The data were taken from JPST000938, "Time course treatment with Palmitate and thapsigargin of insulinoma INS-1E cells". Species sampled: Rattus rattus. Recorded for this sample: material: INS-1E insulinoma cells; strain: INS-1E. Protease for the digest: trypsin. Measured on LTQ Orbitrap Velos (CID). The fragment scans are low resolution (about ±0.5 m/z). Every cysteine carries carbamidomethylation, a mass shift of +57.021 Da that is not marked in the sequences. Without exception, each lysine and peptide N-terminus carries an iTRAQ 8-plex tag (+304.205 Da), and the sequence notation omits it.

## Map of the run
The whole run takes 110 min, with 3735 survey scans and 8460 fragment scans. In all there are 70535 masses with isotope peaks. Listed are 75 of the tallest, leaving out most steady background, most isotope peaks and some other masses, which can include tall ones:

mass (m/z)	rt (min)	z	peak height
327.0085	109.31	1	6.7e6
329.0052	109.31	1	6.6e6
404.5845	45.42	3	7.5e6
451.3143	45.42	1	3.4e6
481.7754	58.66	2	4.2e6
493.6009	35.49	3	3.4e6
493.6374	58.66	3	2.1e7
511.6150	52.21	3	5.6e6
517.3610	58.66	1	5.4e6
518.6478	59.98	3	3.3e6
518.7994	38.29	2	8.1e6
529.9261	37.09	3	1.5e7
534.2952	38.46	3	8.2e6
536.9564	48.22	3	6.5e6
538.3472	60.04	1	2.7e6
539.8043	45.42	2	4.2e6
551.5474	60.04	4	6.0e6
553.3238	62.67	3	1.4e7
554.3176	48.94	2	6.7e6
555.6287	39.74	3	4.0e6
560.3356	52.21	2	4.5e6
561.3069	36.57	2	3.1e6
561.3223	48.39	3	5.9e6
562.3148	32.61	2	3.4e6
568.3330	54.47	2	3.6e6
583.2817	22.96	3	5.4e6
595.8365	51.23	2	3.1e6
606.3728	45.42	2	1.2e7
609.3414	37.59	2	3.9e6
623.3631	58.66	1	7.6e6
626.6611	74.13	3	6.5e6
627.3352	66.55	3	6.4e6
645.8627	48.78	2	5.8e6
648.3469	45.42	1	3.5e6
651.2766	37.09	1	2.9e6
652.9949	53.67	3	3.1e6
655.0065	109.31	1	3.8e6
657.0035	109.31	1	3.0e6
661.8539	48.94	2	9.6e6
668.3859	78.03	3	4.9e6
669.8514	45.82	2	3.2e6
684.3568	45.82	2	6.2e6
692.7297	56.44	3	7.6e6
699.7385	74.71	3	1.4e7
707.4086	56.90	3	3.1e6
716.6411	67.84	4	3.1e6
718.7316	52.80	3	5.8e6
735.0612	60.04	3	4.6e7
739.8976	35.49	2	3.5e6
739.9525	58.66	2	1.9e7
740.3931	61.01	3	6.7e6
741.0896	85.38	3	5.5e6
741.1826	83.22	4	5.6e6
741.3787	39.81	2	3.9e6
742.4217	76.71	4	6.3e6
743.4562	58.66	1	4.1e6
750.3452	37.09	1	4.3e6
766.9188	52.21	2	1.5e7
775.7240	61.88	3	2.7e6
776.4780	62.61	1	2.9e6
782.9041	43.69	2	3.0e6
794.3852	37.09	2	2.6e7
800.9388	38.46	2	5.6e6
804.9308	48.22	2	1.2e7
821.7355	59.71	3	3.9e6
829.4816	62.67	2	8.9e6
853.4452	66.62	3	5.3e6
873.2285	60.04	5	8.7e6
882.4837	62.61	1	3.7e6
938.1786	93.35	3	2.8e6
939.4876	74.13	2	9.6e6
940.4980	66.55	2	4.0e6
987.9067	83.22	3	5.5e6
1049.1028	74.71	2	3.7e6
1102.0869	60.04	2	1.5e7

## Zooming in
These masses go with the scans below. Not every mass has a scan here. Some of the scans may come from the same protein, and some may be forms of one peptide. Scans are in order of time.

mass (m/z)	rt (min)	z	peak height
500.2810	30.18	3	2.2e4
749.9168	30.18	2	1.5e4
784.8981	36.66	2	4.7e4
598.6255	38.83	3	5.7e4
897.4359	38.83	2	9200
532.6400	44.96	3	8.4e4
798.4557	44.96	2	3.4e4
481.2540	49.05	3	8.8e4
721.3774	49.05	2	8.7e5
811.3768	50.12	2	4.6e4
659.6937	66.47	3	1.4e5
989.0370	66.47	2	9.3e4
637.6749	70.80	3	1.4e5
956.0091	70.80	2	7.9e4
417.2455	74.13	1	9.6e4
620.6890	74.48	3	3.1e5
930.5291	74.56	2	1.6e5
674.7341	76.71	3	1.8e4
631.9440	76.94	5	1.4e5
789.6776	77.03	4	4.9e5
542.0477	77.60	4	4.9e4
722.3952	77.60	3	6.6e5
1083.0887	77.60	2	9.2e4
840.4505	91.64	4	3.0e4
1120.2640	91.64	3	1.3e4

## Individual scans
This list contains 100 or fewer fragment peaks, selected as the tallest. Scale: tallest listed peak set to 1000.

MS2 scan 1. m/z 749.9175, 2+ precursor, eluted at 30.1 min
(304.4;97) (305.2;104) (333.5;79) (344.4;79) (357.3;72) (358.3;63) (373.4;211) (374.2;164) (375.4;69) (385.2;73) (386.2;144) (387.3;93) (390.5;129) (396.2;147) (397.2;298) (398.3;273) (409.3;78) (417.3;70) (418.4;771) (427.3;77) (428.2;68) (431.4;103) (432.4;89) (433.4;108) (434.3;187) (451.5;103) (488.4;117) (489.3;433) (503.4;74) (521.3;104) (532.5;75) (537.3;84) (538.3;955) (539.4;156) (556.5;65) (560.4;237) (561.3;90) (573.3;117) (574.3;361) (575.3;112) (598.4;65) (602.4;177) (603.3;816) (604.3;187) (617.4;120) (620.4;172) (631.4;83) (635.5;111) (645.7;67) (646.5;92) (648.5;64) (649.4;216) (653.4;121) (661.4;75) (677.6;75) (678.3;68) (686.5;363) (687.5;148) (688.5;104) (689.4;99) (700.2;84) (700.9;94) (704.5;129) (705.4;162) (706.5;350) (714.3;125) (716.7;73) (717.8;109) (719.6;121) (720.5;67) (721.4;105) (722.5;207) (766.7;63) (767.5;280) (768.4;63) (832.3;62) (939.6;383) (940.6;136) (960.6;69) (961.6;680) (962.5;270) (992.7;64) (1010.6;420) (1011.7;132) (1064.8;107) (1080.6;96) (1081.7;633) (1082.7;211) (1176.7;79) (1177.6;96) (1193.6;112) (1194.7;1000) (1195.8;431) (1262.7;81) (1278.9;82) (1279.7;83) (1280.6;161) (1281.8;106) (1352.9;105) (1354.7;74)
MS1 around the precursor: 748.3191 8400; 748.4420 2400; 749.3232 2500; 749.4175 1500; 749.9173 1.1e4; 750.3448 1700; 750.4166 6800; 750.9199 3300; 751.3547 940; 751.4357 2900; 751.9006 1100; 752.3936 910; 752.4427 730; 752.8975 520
Peak labels: 390.5 -> a1 | 418.4 -> b1 | 433.4 -> y1-H2O | 434.3 -> y1-NH3 | 451.5 -> y1 | 489.3 -> b2 | 521.3 -> y2-NH3 | 532.5 -> a3 | 538.3 -> y2 | 539.4 -> y2+i | 560.4 -> b3 | 561.3 -> b3+i | 617.4 -> b4 | 635.5 -> y3-H2O | 653.4 -> y3 | 767.5 -> y4 | 768.4 -> y4+i | 939.6 -> y6 | 940.6 -> y6+i | 961.6 -> b7 | 962.5 -> b7+i | 992.7 -> y7-H2O | 1010.6 -> y7 | 1011.7 -> y7+i | 1081.7 -> y8 | 1082.7 -> y8+i
Candidate: LAAGDNN[Deamidated]SK, 98%
From: IQ motif containing GTPase activating protein 1 (Iqgap1, A0A8I6AJK7, Rattus norvegicus)

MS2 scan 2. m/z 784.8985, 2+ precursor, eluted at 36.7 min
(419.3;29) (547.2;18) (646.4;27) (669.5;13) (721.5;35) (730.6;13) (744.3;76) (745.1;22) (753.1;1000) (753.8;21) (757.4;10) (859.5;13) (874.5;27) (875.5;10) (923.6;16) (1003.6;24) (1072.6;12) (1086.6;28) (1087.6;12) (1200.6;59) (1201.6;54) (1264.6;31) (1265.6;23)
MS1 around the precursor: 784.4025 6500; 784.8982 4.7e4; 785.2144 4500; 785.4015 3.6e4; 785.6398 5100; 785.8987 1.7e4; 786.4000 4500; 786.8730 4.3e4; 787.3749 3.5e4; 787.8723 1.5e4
Peak labels: 419.3 -> b1 | 646.4 -> y6 | 757.4 -> y7-H2O | 874.5 -> y8 | 875.5 -> y8+i | 923.6 -> b5 | 1003.6 -> y9
Candidate: NM[Oxidation]EVEVAATER, 90%
From: DNA polymerase alpha catalytic subunit (Pola1, O89042, Rattus norvegicus)

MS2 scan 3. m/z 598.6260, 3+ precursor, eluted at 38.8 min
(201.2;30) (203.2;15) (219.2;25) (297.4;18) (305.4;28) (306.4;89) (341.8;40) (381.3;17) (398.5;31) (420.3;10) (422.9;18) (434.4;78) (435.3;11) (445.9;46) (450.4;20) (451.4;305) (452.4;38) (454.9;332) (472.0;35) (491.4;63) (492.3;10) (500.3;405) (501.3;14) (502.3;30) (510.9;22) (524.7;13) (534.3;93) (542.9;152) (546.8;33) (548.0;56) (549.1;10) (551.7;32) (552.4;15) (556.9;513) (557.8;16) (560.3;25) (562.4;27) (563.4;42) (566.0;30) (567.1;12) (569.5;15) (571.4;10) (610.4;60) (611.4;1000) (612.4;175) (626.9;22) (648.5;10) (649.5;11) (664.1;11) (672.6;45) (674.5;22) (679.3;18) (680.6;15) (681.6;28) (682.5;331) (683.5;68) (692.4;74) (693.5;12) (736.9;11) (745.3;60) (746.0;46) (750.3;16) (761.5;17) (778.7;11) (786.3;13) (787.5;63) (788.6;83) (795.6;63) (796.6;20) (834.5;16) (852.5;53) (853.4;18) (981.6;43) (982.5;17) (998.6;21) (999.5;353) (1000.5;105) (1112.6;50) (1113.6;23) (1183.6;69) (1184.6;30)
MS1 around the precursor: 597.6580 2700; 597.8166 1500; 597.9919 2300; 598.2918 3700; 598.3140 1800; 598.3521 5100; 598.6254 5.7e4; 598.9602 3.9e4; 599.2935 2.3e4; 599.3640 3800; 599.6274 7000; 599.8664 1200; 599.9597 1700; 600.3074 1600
Peak labels: 306.4 -> y2^2 | 341.8 -> y3^2 | 398.5 -> y4^2 | 451.4 -> y1 | 452.4 -> y1+i | 472.0 -> y5^2 | 491.4 -> b5-H2O^2 | 500.3 -> b5^2 | 542.9 -> y6-H2O^2 | 556.9 -> b6^2 | 563.4 -> b2 | 611.4 -> y2 | 612.4 -> y2+i | 674.5 -> b3-H2O | 682.5 -> y3 | 683.5 -> y3+i | 692.4 -> b3 | 693.5 -> b3+i | 795.6 -> y4 | 796.6 -> y4+i | 852.5 -> b4 | 853.4 -> b4+i | 981.6 -> b5-H2O | 982.5 -> b5-H2O+i | 999.5 -> b5 | 1000.5 -> b5+i | 1112.6 -> b6 | 1113.6 -> b6+i | 1183.6 -> b7 | 1184.6 -> b7+i
Candidate: EEECM[Oxidation]LACK, 99%
From: Kunitz-type protease inhibitor 1 (Spint1, F7ERY9, Rattus norvegicus)

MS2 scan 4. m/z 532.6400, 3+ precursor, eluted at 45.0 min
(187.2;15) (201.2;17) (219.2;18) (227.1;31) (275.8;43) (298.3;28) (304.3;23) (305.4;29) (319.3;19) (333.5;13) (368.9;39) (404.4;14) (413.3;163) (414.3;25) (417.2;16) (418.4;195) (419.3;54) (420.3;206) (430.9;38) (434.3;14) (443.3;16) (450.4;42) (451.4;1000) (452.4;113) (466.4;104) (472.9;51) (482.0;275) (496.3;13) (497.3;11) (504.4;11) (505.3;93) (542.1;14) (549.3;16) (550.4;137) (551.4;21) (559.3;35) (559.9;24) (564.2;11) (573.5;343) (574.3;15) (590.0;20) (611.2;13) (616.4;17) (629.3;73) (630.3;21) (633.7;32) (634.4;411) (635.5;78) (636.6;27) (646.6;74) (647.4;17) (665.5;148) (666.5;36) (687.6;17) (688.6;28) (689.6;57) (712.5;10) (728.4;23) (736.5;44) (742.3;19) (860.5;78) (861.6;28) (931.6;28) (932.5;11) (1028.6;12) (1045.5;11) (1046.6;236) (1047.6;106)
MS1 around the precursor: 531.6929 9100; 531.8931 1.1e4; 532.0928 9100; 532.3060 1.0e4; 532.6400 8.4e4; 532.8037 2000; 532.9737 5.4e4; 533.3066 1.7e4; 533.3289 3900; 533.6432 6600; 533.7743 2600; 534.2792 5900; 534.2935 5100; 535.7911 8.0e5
Peak labels: 275.8 -> y2^2 | 368.9 -> y4^2 | 418.4 -> b1 | 419.3 -> b1+i | 430.9 -> b5^2 | 451.4 -> y1 | 452.4 -> y1+i | 466.4 -> b6^2 | 472.9 -> y6-H2O^2 | 482.0 -> y6^2 | 505.3 -> b2 | 550.4 -> y2 | 551.4 -> y2+i | 573.5 -> b8^2 | 590.0 -> y8^2 | 634.4 -> b3 | 635.5 -> b3+i | 665.5 -> y3 | 666.5 -> y3+i | 736.5 -> y4 | 860.5 -> b5 | 861.6 -> b5+i | 931.6 -> b6 | 932.5 -> b6+i | 1046.6 -> b7 | 1047.6 -> b7+i
Candidate: ISEPEADVK, 99%
From: E3 ubiquitin-protein ligase listerin (Ltn1, F1M9Q3, Rattus norvegicus)

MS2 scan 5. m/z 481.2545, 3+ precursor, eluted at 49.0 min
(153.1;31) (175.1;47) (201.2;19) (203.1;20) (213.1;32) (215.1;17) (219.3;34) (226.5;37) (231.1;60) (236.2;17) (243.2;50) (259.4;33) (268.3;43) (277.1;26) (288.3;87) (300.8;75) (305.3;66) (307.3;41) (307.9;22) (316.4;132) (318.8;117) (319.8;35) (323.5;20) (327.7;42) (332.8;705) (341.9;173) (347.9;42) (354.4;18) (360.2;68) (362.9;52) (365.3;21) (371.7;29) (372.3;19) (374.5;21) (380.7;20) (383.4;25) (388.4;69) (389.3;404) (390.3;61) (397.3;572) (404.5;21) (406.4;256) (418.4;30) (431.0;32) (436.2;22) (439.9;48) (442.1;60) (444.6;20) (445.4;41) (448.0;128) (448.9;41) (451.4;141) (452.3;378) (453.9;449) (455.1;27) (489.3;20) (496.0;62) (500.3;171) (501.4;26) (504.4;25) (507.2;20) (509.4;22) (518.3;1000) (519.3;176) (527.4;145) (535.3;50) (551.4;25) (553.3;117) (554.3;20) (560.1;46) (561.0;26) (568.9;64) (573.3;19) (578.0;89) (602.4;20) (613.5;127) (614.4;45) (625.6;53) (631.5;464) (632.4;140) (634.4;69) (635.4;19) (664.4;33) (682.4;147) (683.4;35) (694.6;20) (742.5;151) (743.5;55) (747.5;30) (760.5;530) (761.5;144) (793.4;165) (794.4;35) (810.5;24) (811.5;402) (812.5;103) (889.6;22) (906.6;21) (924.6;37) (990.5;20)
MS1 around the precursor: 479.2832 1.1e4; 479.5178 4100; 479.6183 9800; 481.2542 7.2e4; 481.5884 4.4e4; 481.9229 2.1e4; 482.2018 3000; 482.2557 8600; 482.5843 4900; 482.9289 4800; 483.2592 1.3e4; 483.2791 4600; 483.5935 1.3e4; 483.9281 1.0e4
Peak labels: 175.1 -> y1 | 288.3 -> y2 | 316.4 -> y5^2 | 341.9 -> b3^2 | 389.3 -> y3 | 390.3 -> y3+i | 397.3 -> b4-H2O^2 | 406.4 -> b4^2 | 445.4 -> y7^2 | 452.3 -> b1 | 453.9 -> b5-H2O^2 | 518.3 -> y4 | 519.3 -> y4+i | 527.4 -> b6^2 | 535.3 -> b2-H2O | 553.3 -> b2 | 554.3 -> b2+i | 578.0 -> b7^2 | 613.5 -> y5-H2O | 631.5 -> y5 | 632.4 -> y5+i | 664.4 -> b3-H2O | 682.4 -> b3 | 683.4 -> b3+i | 742.5 -> y6-H2O | 760.5 -> y6 | 761.5 -> y6+i | 793.4 -> b4-H2O | 794.4 -> b4-H2O+i | 811.5 -> b4 | 812.5 -> b4+i | 889.6 -> y7 | 924.6 -> b5 | 990.5 -> y8
Candidate: M[Oxidation]TEELETLR, 99%
From: Serine/threonine-protein kinase MRCK beta (Cdc42bpb, Q7TT49, Rattus norvegicus)

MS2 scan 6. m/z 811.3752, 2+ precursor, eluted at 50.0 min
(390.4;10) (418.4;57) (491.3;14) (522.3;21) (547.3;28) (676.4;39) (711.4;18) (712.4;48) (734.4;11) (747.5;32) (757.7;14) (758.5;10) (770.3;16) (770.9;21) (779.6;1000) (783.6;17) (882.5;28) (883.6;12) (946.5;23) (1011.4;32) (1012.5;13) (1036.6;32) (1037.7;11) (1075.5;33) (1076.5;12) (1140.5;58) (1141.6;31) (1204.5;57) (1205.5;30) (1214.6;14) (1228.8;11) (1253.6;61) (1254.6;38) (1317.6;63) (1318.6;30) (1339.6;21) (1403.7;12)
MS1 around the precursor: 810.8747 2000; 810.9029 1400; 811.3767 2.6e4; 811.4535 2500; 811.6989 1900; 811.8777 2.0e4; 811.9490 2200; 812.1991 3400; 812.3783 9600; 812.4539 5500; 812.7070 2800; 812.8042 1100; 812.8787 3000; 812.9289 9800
Peak labels: 390.4 -> a1 | 418.4 -> b1 | 547.3 -> b2 | 676.4 -> b3 | 747.5 -> b4 | 946.5 -> y7 | 1036.6 -> b6 | 1037.7 -> b6+i | 1075.5 -> y8 | 1076.5 -> y8+i | 1204.5 -> y9 | 1205.5 -> y9+i
Candidate: IEEACEM[Oxidation]YTR, 90%
From: Beta-soluble NSF attachment protein (Napb, P85969, Rattus norvegicus)

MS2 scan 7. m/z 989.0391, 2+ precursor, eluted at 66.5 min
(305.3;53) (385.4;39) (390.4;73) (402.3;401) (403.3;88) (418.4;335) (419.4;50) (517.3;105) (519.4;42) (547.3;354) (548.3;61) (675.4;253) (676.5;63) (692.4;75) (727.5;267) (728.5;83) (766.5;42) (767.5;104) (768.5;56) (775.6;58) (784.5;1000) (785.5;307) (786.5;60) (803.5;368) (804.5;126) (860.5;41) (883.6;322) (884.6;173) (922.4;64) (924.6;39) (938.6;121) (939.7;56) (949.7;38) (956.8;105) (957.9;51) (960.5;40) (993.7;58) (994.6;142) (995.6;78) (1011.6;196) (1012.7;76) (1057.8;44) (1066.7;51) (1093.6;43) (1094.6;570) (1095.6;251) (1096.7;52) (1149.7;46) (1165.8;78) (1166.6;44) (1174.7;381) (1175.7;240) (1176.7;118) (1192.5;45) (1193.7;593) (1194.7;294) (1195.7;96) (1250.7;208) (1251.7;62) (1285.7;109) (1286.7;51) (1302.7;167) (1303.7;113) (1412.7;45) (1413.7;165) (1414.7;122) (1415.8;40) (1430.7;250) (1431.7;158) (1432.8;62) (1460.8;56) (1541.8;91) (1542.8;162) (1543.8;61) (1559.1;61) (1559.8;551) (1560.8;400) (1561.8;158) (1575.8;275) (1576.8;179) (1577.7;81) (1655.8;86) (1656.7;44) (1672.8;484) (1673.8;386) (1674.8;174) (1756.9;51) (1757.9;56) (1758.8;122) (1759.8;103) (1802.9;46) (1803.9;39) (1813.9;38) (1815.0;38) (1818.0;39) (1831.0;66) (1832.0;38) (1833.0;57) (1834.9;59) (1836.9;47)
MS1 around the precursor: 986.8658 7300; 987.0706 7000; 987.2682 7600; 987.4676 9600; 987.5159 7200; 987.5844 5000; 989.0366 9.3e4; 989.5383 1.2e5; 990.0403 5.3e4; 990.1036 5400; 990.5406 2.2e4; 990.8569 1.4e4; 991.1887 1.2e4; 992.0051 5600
Peak labels: 390.4 -> a1 | 402.3 -> y3 | 403.3 -> y3+i | 418.4 -> b1 | 419.4 -> b1+i | 517.3 -> y4 | 519.4 -> a2 | 547.3 -> b2 | 548.3 -> b2+i | 675.4 -> b3 | 676.5 -> b3+i | 727.5 -> y6 | 728.5 -> y6+i | 766.5 -> y7-H2O | 767.5 -> y7-NH3 | 768.5 -> y7-NH3+i | 775.6 -> a4 | 784.5 -> y7 | 785.5 -> y7+i | 803.5 -> b4 | 804.5 -> b4+i | 883.6 -> y8 | 884.6 -> y8+i | 938.6 -> a5 | 993.7 -> y9-H2O | 994.6 -> y9-NH3 | 995.6 -> y9-NH3+i | 1011.6 -> y9 | 1012.7 -> y9+i | 1066.7 -> a6 | 1094.6 -> b6 | 1095.6 -> b6+i | 1165.8 -> a7 | 1174.7 -> y10 | 1193.7 -> b7 | 1194.7 -> b7+i | 1250.7 -> b8 | 1251.7 -> b8+i | 1285.7 -> y11-NH3 | 1286.7 -> y11-NH3+i | 1302.7 -> y11 | 1303.7 -> y11+i | 1412.7 -> y12-H2O | 1413.7 -> y12-NH3 | 1414.7 -> y12-NH3+i | 1430.7 -> y12 | 1431.7 -> y12+i | 1460.8 -> b10 | 1541.8 -> y13-H2O | 1542.8 -> y13-NH3 | 1543.8 -> y13-NH3+i | 1559.8 -> y13 | 1560.8 -> y13+i | 1575.8 -> b11 | 1576.8 -> b11+i | 1802.9 -> b13 | 1803.9 -> b13+i
Candidate: IEQQYQVGPLDLNR, 99%
From: Ab2-450 (Man2b2, Q7TP34, Rattus norvegicus)

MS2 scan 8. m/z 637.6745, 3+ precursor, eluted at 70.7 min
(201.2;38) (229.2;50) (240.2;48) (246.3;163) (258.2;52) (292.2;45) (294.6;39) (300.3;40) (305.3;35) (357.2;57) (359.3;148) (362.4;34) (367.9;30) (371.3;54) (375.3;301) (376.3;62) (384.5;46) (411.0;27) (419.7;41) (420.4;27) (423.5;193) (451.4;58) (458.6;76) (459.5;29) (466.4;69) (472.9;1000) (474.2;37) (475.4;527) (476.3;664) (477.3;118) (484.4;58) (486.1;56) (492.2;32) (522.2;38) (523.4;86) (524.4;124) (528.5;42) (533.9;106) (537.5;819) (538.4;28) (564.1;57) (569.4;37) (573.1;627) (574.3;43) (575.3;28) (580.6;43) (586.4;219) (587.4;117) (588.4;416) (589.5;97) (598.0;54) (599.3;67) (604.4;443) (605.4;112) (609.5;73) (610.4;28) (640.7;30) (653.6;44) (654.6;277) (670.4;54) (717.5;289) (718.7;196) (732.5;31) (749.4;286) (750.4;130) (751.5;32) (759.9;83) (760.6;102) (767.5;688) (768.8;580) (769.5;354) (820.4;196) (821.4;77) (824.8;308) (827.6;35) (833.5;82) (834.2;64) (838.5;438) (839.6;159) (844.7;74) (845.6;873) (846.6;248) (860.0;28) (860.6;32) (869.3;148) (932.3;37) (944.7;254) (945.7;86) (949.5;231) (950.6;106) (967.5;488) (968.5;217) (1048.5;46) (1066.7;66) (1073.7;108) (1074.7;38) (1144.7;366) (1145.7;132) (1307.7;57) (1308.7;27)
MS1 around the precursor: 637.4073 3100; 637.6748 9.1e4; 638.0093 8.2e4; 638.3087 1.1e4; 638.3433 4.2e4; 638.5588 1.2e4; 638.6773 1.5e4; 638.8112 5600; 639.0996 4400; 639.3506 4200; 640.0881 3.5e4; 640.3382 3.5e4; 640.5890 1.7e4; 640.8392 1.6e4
Peak labels: 246.3 -> y2 | 357.2 -> y3-H2O | 359.3 -> b4^2 | 362.4 -> b1 | 375.3 -> y3 | 376.3 -> y3+i | 419.7 -> y7^2 | 423.5 -> b5^2 | 472.9 -> b6^2 | 475.4 -> b2 | 476.3 -> y4 | 477.3 -> y4+i | 484.4 -> y8^2 | 533.9 -> y9^2 | 537.5 -> b7^2 | 573.1 -> b8^2 | 586.4 -> y5-H2O | 588.4 -> b3 | 589.5 -> b3+i | 598.0 -> y10^2 | 604.4 -> y5 | 605.4 -> y5+i | 654.6 -> b9^2 | 717.5 -> b4 | 749.4 -> y6-H2O | 759.9 -> b11-H2O^2 | 767.5 -> y6 | 768.8 -> b11^2 | 820.4 -> y7-H2O | 824.8 -> b12-H2O^2 | 827.6 -> b5-H2O | 833.5 -> b12^2 | 838.5 -> y7 | 839.6 -> y7+i | 845.6 -> b5 | 846.6 -> b5+i | 869.3 -> b13^2 | 944.7 -> b6 | 945.7 -> b6+i | 949.5 -> y8-H2O | 950.6 -> y8-H2O+i | 967.5 -> y8 | 968.5 -> y8+i | 1048.5 -> y9-H2O | 1066.7 -> y9 | 1073.7 -> b7 | 1074.7 -> b7+i | 1144.7 -> b8 | 1145.7 -> b8+i
Candidate: GILEQVEAYQTEAR, 99%
From: [histone H3]-trimethyl-L-lysine(4) demethylase (Kdm5c, A0ABK0LYB6, Rattus norvegicus)

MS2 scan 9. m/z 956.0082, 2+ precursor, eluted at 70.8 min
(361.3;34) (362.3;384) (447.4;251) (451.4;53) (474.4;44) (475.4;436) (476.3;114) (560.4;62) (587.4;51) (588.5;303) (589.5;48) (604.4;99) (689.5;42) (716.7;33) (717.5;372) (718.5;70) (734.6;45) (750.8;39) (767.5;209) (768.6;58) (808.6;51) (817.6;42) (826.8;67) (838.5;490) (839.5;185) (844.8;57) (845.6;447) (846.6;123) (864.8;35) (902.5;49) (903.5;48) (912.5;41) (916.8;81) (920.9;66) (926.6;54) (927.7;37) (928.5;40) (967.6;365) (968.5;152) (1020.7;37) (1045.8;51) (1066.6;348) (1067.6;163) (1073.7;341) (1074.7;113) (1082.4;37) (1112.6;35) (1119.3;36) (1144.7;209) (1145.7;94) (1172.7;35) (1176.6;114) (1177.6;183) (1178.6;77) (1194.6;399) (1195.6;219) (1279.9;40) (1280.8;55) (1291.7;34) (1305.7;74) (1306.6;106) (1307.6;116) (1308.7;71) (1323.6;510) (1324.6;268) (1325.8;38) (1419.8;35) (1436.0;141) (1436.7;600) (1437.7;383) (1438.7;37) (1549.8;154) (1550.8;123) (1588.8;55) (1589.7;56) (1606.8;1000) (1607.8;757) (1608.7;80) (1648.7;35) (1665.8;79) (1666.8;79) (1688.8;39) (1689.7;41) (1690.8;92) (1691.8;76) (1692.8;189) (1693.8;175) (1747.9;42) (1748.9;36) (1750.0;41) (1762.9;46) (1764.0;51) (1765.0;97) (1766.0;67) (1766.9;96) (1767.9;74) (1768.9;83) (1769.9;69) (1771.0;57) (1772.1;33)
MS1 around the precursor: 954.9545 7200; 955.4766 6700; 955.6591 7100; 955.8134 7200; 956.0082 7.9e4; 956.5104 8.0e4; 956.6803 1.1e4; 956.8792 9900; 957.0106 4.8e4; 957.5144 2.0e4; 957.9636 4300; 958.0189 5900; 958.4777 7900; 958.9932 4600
Same neutral mass as scan 8, in a different charge state and at about the same time. Recurring here: that scan's b7, b8, y4, y5, y6, y7, y8 and y9.
Peak labels: 362.3 -> b1 | 447.4 -> a2 | 475.4 -> b2 | 476.3 -> y4 | 560.4 -> a3 | 587.4 -> y5-NH3 | 588.5 -> b3 | 589.5 -> b3+i | 604.4 -> y5 | 689.5 -> a4 | 717.5 -> b4 | 718.5 -> b4+i | 767.5 -> y6 | 768.6 -> y6+i | 817.6 -> a5 | 838.5 -> y7 | 839.5 -> y7+i | 845.6 -> b5 | 846.6 -> b5+i | 926.6 -> b6-H2O | 967.6 -> y8 | 968.5 -> y8+i | 1066.6 -> y9 | 1067.6 -> y9+i | 1073.7 -> b7 | 1074.7 -> b7+i | 1144.7 -> b8 | 1145.7 -> b8+i | 1176.6 -> y10-H2O | 1177.6 -> y10-NH3 | 1178.6 -> y10-NH3+i | 1194.6 -> y10 | 1195.6 -> y10+i | 1305.7 -> y11-H2O | 1306.6 -> y11-NH3 | 1307.6 -> b9 | 1308.7 -> b9+i | 1323.6 -> y11 | 1324.6 -> y11+i | 1419.8 -> y12-NH3 | 1436.7 -> y12 | 1437.7 -> y12+i | 1549.8 -> y13 | 1550.8 -> y13+i | 1665.8 -> b12 | 1666.8 -> b12+i
Candidate: GILEQVEAYQTEAR, 99%
From: [histone H3]-trimethyl-L-lysine(4) demethylase (Kdm5c, A0ABK0LYB6, Rattus norvegicus)

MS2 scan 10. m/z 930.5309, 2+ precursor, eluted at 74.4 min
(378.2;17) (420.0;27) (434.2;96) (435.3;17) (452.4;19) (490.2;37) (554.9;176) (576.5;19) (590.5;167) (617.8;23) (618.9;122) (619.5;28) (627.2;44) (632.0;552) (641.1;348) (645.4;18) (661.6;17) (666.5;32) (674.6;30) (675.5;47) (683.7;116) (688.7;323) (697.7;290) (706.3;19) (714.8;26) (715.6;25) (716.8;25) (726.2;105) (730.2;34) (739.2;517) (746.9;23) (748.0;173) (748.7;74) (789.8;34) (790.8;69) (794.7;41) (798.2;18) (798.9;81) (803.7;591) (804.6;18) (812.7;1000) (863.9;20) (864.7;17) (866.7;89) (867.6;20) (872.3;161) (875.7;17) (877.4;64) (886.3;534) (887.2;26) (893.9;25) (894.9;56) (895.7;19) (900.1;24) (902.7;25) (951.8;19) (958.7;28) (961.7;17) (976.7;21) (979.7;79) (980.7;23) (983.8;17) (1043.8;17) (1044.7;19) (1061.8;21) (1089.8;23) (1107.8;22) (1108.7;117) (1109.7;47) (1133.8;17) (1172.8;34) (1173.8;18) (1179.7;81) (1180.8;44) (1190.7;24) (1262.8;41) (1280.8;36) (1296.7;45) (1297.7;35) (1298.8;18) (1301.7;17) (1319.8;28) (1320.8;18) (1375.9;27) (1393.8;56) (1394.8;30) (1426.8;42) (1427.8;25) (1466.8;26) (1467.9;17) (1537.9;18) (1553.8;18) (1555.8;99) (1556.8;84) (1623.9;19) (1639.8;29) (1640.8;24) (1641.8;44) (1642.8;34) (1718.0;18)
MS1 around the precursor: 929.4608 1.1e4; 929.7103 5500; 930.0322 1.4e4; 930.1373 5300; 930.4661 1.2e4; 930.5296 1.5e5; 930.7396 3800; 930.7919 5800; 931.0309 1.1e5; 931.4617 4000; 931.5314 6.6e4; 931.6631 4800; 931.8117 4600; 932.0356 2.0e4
Peak labels: 434.2 -> b1 | 435.3 -> b1+i | 590.5 -> b5^2 | 632.0 -> b6-H2O^2 | 641.1 -> b6^2 | 688.7 -> b7-H2O^2 | 697.7 -> b7^2 | 739.2 -> b8-H2O^2 | 748.0 -> b8^2 | 803.7 -> b9-H2O^2 | 812.7 -> b9^2 | 866.7 -> b2 | 867.6 -> b2+i | 886.3 -> b10^2 | 976.7 -> y9-H2O | 979.7 -> b3 | 980.7 -> b3+i | 1108.7 -> b4 | 1109.7 -> b4+i | 1179.7 -> b5 | 1180.8 -> b5+i | 1262.8 -> b6-H2O | 1280.8 -> b6 | 1375.9 -> b7-H2O | 1393.8 -> b7 | 1394.8 -> b7+i | 1426.8 -> y10 | 1427.8 -> y10+i
Candidate: EKLEATITEFA, 99%
From: Thioredoxin (Txn, P11232, Rattus norvegicus)

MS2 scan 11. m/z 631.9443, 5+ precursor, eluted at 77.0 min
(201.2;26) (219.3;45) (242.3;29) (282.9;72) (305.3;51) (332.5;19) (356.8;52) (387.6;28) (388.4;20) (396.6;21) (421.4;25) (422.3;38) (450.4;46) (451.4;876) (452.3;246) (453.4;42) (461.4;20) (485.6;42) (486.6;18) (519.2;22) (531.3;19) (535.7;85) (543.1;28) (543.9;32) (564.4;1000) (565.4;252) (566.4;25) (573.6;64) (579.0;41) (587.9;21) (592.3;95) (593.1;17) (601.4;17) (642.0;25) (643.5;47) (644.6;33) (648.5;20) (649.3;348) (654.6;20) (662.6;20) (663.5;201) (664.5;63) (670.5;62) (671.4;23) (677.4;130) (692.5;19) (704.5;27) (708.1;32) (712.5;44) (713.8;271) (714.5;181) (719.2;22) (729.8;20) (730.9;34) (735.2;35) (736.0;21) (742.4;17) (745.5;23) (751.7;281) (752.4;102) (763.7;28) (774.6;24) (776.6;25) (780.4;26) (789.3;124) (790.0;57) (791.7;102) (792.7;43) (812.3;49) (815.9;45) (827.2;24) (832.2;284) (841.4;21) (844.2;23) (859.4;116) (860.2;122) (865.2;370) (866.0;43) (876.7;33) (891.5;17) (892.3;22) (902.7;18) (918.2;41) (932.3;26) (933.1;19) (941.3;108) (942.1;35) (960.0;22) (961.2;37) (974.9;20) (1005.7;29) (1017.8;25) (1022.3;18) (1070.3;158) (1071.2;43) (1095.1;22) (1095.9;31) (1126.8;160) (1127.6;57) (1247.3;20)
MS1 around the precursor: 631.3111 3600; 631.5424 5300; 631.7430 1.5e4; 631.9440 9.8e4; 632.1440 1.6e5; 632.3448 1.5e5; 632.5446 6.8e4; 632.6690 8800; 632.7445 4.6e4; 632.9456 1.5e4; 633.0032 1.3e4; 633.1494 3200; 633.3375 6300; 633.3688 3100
Peak labels: 451.4 -> y1 | 564.4 -> y2 | 663.5 -> y3 | 664.5 -> y3+i | 712.5 -> b3 | 791.7 -> y4 | 792.7 -> y4+i | 841.4 -> b4 | 859.4 -> b9^2 | 941.3 -> b10^2 | 1005.7 -> b11^2 | 1017.8 -> y6 | 1070.3 -> b12^2 | 1126.8 -> b13^2
Candidate: M[Oxidation]LM[Oxidation]EEDAEKYEELLQVIK, 99%
From: NADPH-dependent 3-demethoxyubiquinone 3-hydroxylase, mitochondrial (Coq7, Q63619, Rattus norvegicus)

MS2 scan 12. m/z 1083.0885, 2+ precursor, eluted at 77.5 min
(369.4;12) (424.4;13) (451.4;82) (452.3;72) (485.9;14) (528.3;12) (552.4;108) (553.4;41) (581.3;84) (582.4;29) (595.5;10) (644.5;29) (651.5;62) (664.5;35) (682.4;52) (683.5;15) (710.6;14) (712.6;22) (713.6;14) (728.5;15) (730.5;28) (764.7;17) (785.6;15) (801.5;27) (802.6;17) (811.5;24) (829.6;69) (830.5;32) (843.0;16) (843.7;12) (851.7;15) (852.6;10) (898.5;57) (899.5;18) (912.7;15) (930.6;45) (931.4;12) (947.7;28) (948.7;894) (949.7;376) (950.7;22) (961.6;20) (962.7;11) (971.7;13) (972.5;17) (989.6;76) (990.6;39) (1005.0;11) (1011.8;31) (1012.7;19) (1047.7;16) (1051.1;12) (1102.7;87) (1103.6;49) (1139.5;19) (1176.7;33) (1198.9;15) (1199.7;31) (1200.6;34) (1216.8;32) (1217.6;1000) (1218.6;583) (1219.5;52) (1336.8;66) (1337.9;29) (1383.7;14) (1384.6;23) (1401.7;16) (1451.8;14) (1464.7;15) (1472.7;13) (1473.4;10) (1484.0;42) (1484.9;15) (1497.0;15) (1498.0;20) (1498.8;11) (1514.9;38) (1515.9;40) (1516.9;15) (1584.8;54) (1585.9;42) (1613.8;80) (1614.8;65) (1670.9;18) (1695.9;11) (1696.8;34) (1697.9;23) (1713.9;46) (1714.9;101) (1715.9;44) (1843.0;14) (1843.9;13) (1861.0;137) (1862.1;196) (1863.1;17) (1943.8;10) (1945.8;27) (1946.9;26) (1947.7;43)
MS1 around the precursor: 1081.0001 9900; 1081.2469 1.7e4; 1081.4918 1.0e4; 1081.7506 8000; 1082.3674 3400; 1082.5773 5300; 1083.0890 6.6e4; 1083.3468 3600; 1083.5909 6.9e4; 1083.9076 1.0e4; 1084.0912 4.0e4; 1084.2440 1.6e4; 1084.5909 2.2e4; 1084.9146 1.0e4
Peak labels: 451.4 -> y1 | 452.3 -> b1 | 552.4 -> y2 | 581.3 -> b2 | 582.4 -> b2+i | 651.5 -> y3 | 664.5 -> b3-H2O | 682.4 -> b3 | 683.5 -> b3+i | 801.5 -> a4 | 811.5 -> b4-H2O | 829.6 -> b4 | 830.5 -> b4+i | 930.6 -> y6-H2O | 931.4 -> y6-H2O+i | 948.7 -> y6 | 949.7 -> y6+i | 961.6 -> a5 | 989.6 -> b5 | 990.6 -> b5+i | 1102.7 -> b6 | 1103.6 -> b6+i | 1176.7 -> y8 | 1199.7 -> b7-H2O | 1217.6 -> b7 | 1218.6 -> b7+i | 1336.8 -> y9 | 1337.9 -> y9+i | 1401.7 -> b9 | 1514.9 -> b10 | 1515.9 -> b10+i | 1584.8 -> y11 | 1613.8 -> b11 | 1614.8 -> b11+i | 1713.9 -> y12 | 1714.9 -> b12 | 1715.9 -> b12+i
Candidate: FETFCLDPSLVTK, 99%
From: Signal recognition particle subunit SRP68 (Srp68, A0A8I6G2B2, Rattus norvegicus)

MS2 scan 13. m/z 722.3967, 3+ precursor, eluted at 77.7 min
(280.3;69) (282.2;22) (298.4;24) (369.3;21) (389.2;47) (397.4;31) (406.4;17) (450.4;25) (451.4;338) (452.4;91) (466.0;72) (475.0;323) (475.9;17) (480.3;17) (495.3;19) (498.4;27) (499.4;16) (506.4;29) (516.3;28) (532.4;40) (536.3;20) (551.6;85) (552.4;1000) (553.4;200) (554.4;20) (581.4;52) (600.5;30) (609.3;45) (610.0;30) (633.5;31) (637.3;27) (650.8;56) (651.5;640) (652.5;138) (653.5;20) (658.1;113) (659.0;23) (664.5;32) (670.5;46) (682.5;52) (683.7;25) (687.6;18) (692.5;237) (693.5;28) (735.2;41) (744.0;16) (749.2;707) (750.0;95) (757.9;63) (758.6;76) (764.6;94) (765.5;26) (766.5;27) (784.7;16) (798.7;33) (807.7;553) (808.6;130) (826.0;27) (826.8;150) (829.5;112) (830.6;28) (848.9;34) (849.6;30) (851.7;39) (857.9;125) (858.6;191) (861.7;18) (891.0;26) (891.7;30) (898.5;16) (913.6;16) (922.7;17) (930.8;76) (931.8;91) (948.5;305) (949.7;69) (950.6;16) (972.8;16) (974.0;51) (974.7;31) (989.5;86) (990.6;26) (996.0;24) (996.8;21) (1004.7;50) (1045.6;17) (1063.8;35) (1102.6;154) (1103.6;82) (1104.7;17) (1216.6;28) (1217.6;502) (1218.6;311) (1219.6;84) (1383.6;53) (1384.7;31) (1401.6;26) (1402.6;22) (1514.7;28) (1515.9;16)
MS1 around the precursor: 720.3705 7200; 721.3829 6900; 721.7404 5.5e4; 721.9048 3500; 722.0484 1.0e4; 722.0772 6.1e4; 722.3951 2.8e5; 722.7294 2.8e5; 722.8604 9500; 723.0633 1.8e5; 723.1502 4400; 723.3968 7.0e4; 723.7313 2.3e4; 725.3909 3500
Same neutral mass as scan 12, in a different charge state and at about the same time. Shared peaks include scan 12's b6, b7, b9, b10, y1, y2, y3 and y6.
Peak labels: 451.4 -> y1 | 475.0 -> y6^2 | 532.4 -> y7^2 | 552.4 -> y2 | 581.4 -> b2 | 609.3 -> b7^2 | 633.5 -> y3-H2O | 651.5 -> y3 | 652.5 -> y3+i | 658.1 -> b8^2 | 664.5 -> b3-H2O | 682.5 -> b3 | 683.7 -> b3+i | 692.5 -> b9-H2O^2 | 749.2 -> b10-H2O^2 | 764.6 -> y4 | 765.5 -> y4+i | 807.7 -> b11^2 | 829.5 -> b4 | 830.6 -> b4+i | 851.7 -> y5 | 857.9 -> b12^2 or y12^2 | 948.5 -> y6 | 949.7 -> y6+i | 989.5 -> b5 | 990.6 -> b5+i | 1063.8 -> y7 | 1102.6 -> b6 | 1103.6 -> b6+i | 1217.6 -> b7 | 1218.6 -> b7+i | 1401.6 -> b9 | 1402.6 -> b9+i | 1514.7 -> b10 | 1515.9 -> b10+i
Candidate: FETFCLDPSLVTK, 99%
From: Signal recognition particle subunit SRP68 (Srp68, A0A8I6G2B2, Rattus norvegicus)

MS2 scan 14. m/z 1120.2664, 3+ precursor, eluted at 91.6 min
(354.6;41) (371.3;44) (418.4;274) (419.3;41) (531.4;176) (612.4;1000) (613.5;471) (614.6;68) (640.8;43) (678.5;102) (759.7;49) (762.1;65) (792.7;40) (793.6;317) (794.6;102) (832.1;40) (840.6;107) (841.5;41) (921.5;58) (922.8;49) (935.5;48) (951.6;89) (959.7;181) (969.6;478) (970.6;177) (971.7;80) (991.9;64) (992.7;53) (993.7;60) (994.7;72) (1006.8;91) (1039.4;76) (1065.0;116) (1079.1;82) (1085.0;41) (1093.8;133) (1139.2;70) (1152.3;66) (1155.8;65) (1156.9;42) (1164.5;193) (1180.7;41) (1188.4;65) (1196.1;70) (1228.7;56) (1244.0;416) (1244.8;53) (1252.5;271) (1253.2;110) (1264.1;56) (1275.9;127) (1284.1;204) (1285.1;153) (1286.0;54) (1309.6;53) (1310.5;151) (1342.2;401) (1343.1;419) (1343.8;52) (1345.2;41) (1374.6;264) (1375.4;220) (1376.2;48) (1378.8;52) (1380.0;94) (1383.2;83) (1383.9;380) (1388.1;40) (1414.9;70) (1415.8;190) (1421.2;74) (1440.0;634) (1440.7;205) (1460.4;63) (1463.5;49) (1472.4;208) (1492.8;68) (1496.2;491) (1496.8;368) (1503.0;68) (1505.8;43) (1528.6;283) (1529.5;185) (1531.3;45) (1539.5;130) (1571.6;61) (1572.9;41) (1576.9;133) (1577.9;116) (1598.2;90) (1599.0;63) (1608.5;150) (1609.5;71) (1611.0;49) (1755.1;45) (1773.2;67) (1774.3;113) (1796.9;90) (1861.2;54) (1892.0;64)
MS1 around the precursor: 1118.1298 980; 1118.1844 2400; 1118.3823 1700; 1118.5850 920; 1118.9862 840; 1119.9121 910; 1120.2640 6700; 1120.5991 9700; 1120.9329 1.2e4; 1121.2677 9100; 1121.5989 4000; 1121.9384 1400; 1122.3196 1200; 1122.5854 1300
Peak labels: 371.3 -> y3 | 418.4 -> b1 | 419.3 -> b1+i | 531.4 -> b2 | 612.4 -> y6 | 613.5 -> y6+i | 678.5 -> b3 | 793.6 -> b4 | 794.6 -> b4+i | 840.6 -> y8 | 841.5 -> y8+i | 921.5 -> b5 | 951.6 -> y9-H2O | 969.6 -> y9 | 970.6 -> y9+i | 1065.0 -> b15^2 | 1093.8 -> y19-H2O^2 | 1155.8 -> b7 | 1156.9 -> b7+i | 1284.1 -> y22^2 | 1374.6 -> b20^2 | 1378.8 -> y12 | 1414.9 -> y24^2 | 1773.2 -> y16
Candidate: LLFDQAYQM[Oxidation]RPAIIFFDEIDGLAPVR, 99%
From: ATPase family AAA domain-containing protein 2 (Atad2, A0A8I5ZNS1, Rattus norvegicus)

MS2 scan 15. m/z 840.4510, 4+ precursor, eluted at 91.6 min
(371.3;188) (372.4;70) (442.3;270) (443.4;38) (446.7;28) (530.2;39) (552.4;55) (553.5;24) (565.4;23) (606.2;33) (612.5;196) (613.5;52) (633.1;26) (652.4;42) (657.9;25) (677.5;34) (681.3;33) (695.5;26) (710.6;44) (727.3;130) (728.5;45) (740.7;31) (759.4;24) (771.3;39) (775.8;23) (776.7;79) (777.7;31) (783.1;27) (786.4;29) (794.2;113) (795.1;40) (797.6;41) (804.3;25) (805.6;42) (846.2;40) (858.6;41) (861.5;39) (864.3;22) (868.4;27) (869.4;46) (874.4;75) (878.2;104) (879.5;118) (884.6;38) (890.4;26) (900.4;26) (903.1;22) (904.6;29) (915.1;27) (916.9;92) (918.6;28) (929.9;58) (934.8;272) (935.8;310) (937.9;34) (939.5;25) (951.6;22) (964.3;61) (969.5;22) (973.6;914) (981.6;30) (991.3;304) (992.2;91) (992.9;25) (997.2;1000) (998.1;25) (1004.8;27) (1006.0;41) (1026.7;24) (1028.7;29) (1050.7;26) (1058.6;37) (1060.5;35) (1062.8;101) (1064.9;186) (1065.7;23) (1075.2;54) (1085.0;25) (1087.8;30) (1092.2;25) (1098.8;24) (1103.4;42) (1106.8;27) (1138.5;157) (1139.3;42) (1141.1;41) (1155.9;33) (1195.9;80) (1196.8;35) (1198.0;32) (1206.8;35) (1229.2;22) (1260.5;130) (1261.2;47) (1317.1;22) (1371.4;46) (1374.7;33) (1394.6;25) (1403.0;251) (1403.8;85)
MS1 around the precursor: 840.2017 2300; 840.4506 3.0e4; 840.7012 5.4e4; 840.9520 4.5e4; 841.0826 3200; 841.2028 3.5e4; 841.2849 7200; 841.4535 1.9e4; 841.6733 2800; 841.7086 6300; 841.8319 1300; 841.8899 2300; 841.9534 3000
Same neutral mass as scan 14, in a different charge state and at about the same time. The peaks in common include scan 14's b15^2, y3, y6 and y9.
Peak labels: 371.3 -> y3 | 442.3 -> y4 | 443.4 -> y4+i | 612.5 -> y6 | 613.5 -> y6+i | 727.3 -> y7 | 728.5 -> y7+i | 794.2 -> b10^2 or y14-H2O^2 | 878.2 -> b12^2 or y16-H2O^2 | 934.8 -> b13^2 | 951.6 -> y9-H2O | 969.5 -> y9 | 991.3 -> b14^2 | 1064.9 -> b15^2 | 1138.5 -> b16^2 | 1195.9 -> b17^2 | 1260.5 -> b18^2 | 1403.0 -> b21^2
Candidate: LLFDQAYQM[Oxidation]RPAIIFFDEIDGLAPVR, 99%
From: ATPase family AAA domain-containing protein 2 (Atad2, A0A8I5ZNS1, Rattus norvegicus)

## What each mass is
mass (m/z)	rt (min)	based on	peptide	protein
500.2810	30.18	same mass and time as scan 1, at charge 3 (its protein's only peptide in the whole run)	LAAGDNN[Deamidated]SK	Iqgap1 (rests on one peptide)
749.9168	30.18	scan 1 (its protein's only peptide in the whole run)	LAAGDNN[Deamidated]SK	Iqgap1 (rests on one peptide)
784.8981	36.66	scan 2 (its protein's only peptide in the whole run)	NM[Oxidation]EVEVAATER	Pola1 (rests on one peptide)
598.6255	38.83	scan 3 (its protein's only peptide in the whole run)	EEECM[Oxidation]LACK	Spint1 (rests on one peptide)
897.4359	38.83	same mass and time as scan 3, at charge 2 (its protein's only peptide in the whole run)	EEECM[Oxidation]LACK	Spint1 (rests on one peptide)
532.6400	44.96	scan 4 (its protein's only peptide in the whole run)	ISEPEADVK	Ltn1 (rests on one peptide)
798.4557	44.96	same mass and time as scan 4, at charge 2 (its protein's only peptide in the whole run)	ISEPEADVK	Ltn1 (rests on one peptide)
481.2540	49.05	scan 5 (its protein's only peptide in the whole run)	M[Oxidation]TEELETLR	Cdc42bpb (rests on one peptide)
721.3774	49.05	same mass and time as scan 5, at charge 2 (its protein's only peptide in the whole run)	M[Oxidation]TEELETLR	Cdc42bpb (rests on one peptide)
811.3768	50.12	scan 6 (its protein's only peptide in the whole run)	IEEACEM[Oxidation]YTR	Napb (rests on one peptide)
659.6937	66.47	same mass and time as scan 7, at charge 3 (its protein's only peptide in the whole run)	IEQQYQVGPLDLNR	Man2b2 (rests on one peptide)
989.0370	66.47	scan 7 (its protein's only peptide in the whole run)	IEQQYQVGPLDLNR	Man2b2 (rests on one peptide)
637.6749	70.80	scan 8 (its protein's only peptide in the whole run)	GILEQVEAYQTEAR	Kdm5c (rests on one peptide)
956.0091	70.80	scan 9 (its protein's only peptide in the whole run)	GILEQVEAYQTEAR	Kdm5c (rests on one peptide)
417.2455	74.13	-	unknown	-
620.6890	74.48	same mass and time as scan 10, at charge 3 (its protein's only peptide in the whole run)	EKLEATITEFA	Txn (rests on one peptide)
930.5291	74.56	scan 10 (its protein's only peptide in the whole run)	EKLEATITEFA	Txn (rests on one peptide)
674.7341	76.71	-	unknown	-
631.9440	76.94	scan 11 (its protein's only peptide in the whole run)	M[Oxidation]LM[Oxidation]EEDAEKYEELLQVIK	Coq7 (rests on one peptide)
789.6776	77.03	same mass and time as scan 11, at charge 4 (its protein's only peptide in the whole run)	M[Oxidation]LM[Oxidation]EEDAEKYEELLQVIK	Coq7 (rests on one peptide)
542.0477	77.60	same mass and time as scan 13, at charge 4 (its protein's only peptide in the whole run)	FETFCLDPSLVTK	Srp68 (rests on one peptide)
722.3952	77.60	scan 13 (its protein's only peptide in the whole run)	FETFCLDPSLVTK	Srp68 (rests on one peptide)
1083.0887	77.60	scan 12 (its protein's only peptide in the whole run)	FETFCLDPSLVTK	Srp68 (rests on one peptide)
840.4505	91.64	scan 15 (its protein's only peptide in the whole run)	LLFDQAYQM[Oxidation]RPAIIFFDEIDGLAPVR	Atad2 (rests on one peptide)
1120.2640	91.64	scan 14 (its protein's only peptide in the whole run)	LLFDQAYQM[Oxidation]RPAIIFFDEIDGLAPVR	Atad2 (rests on one peptide)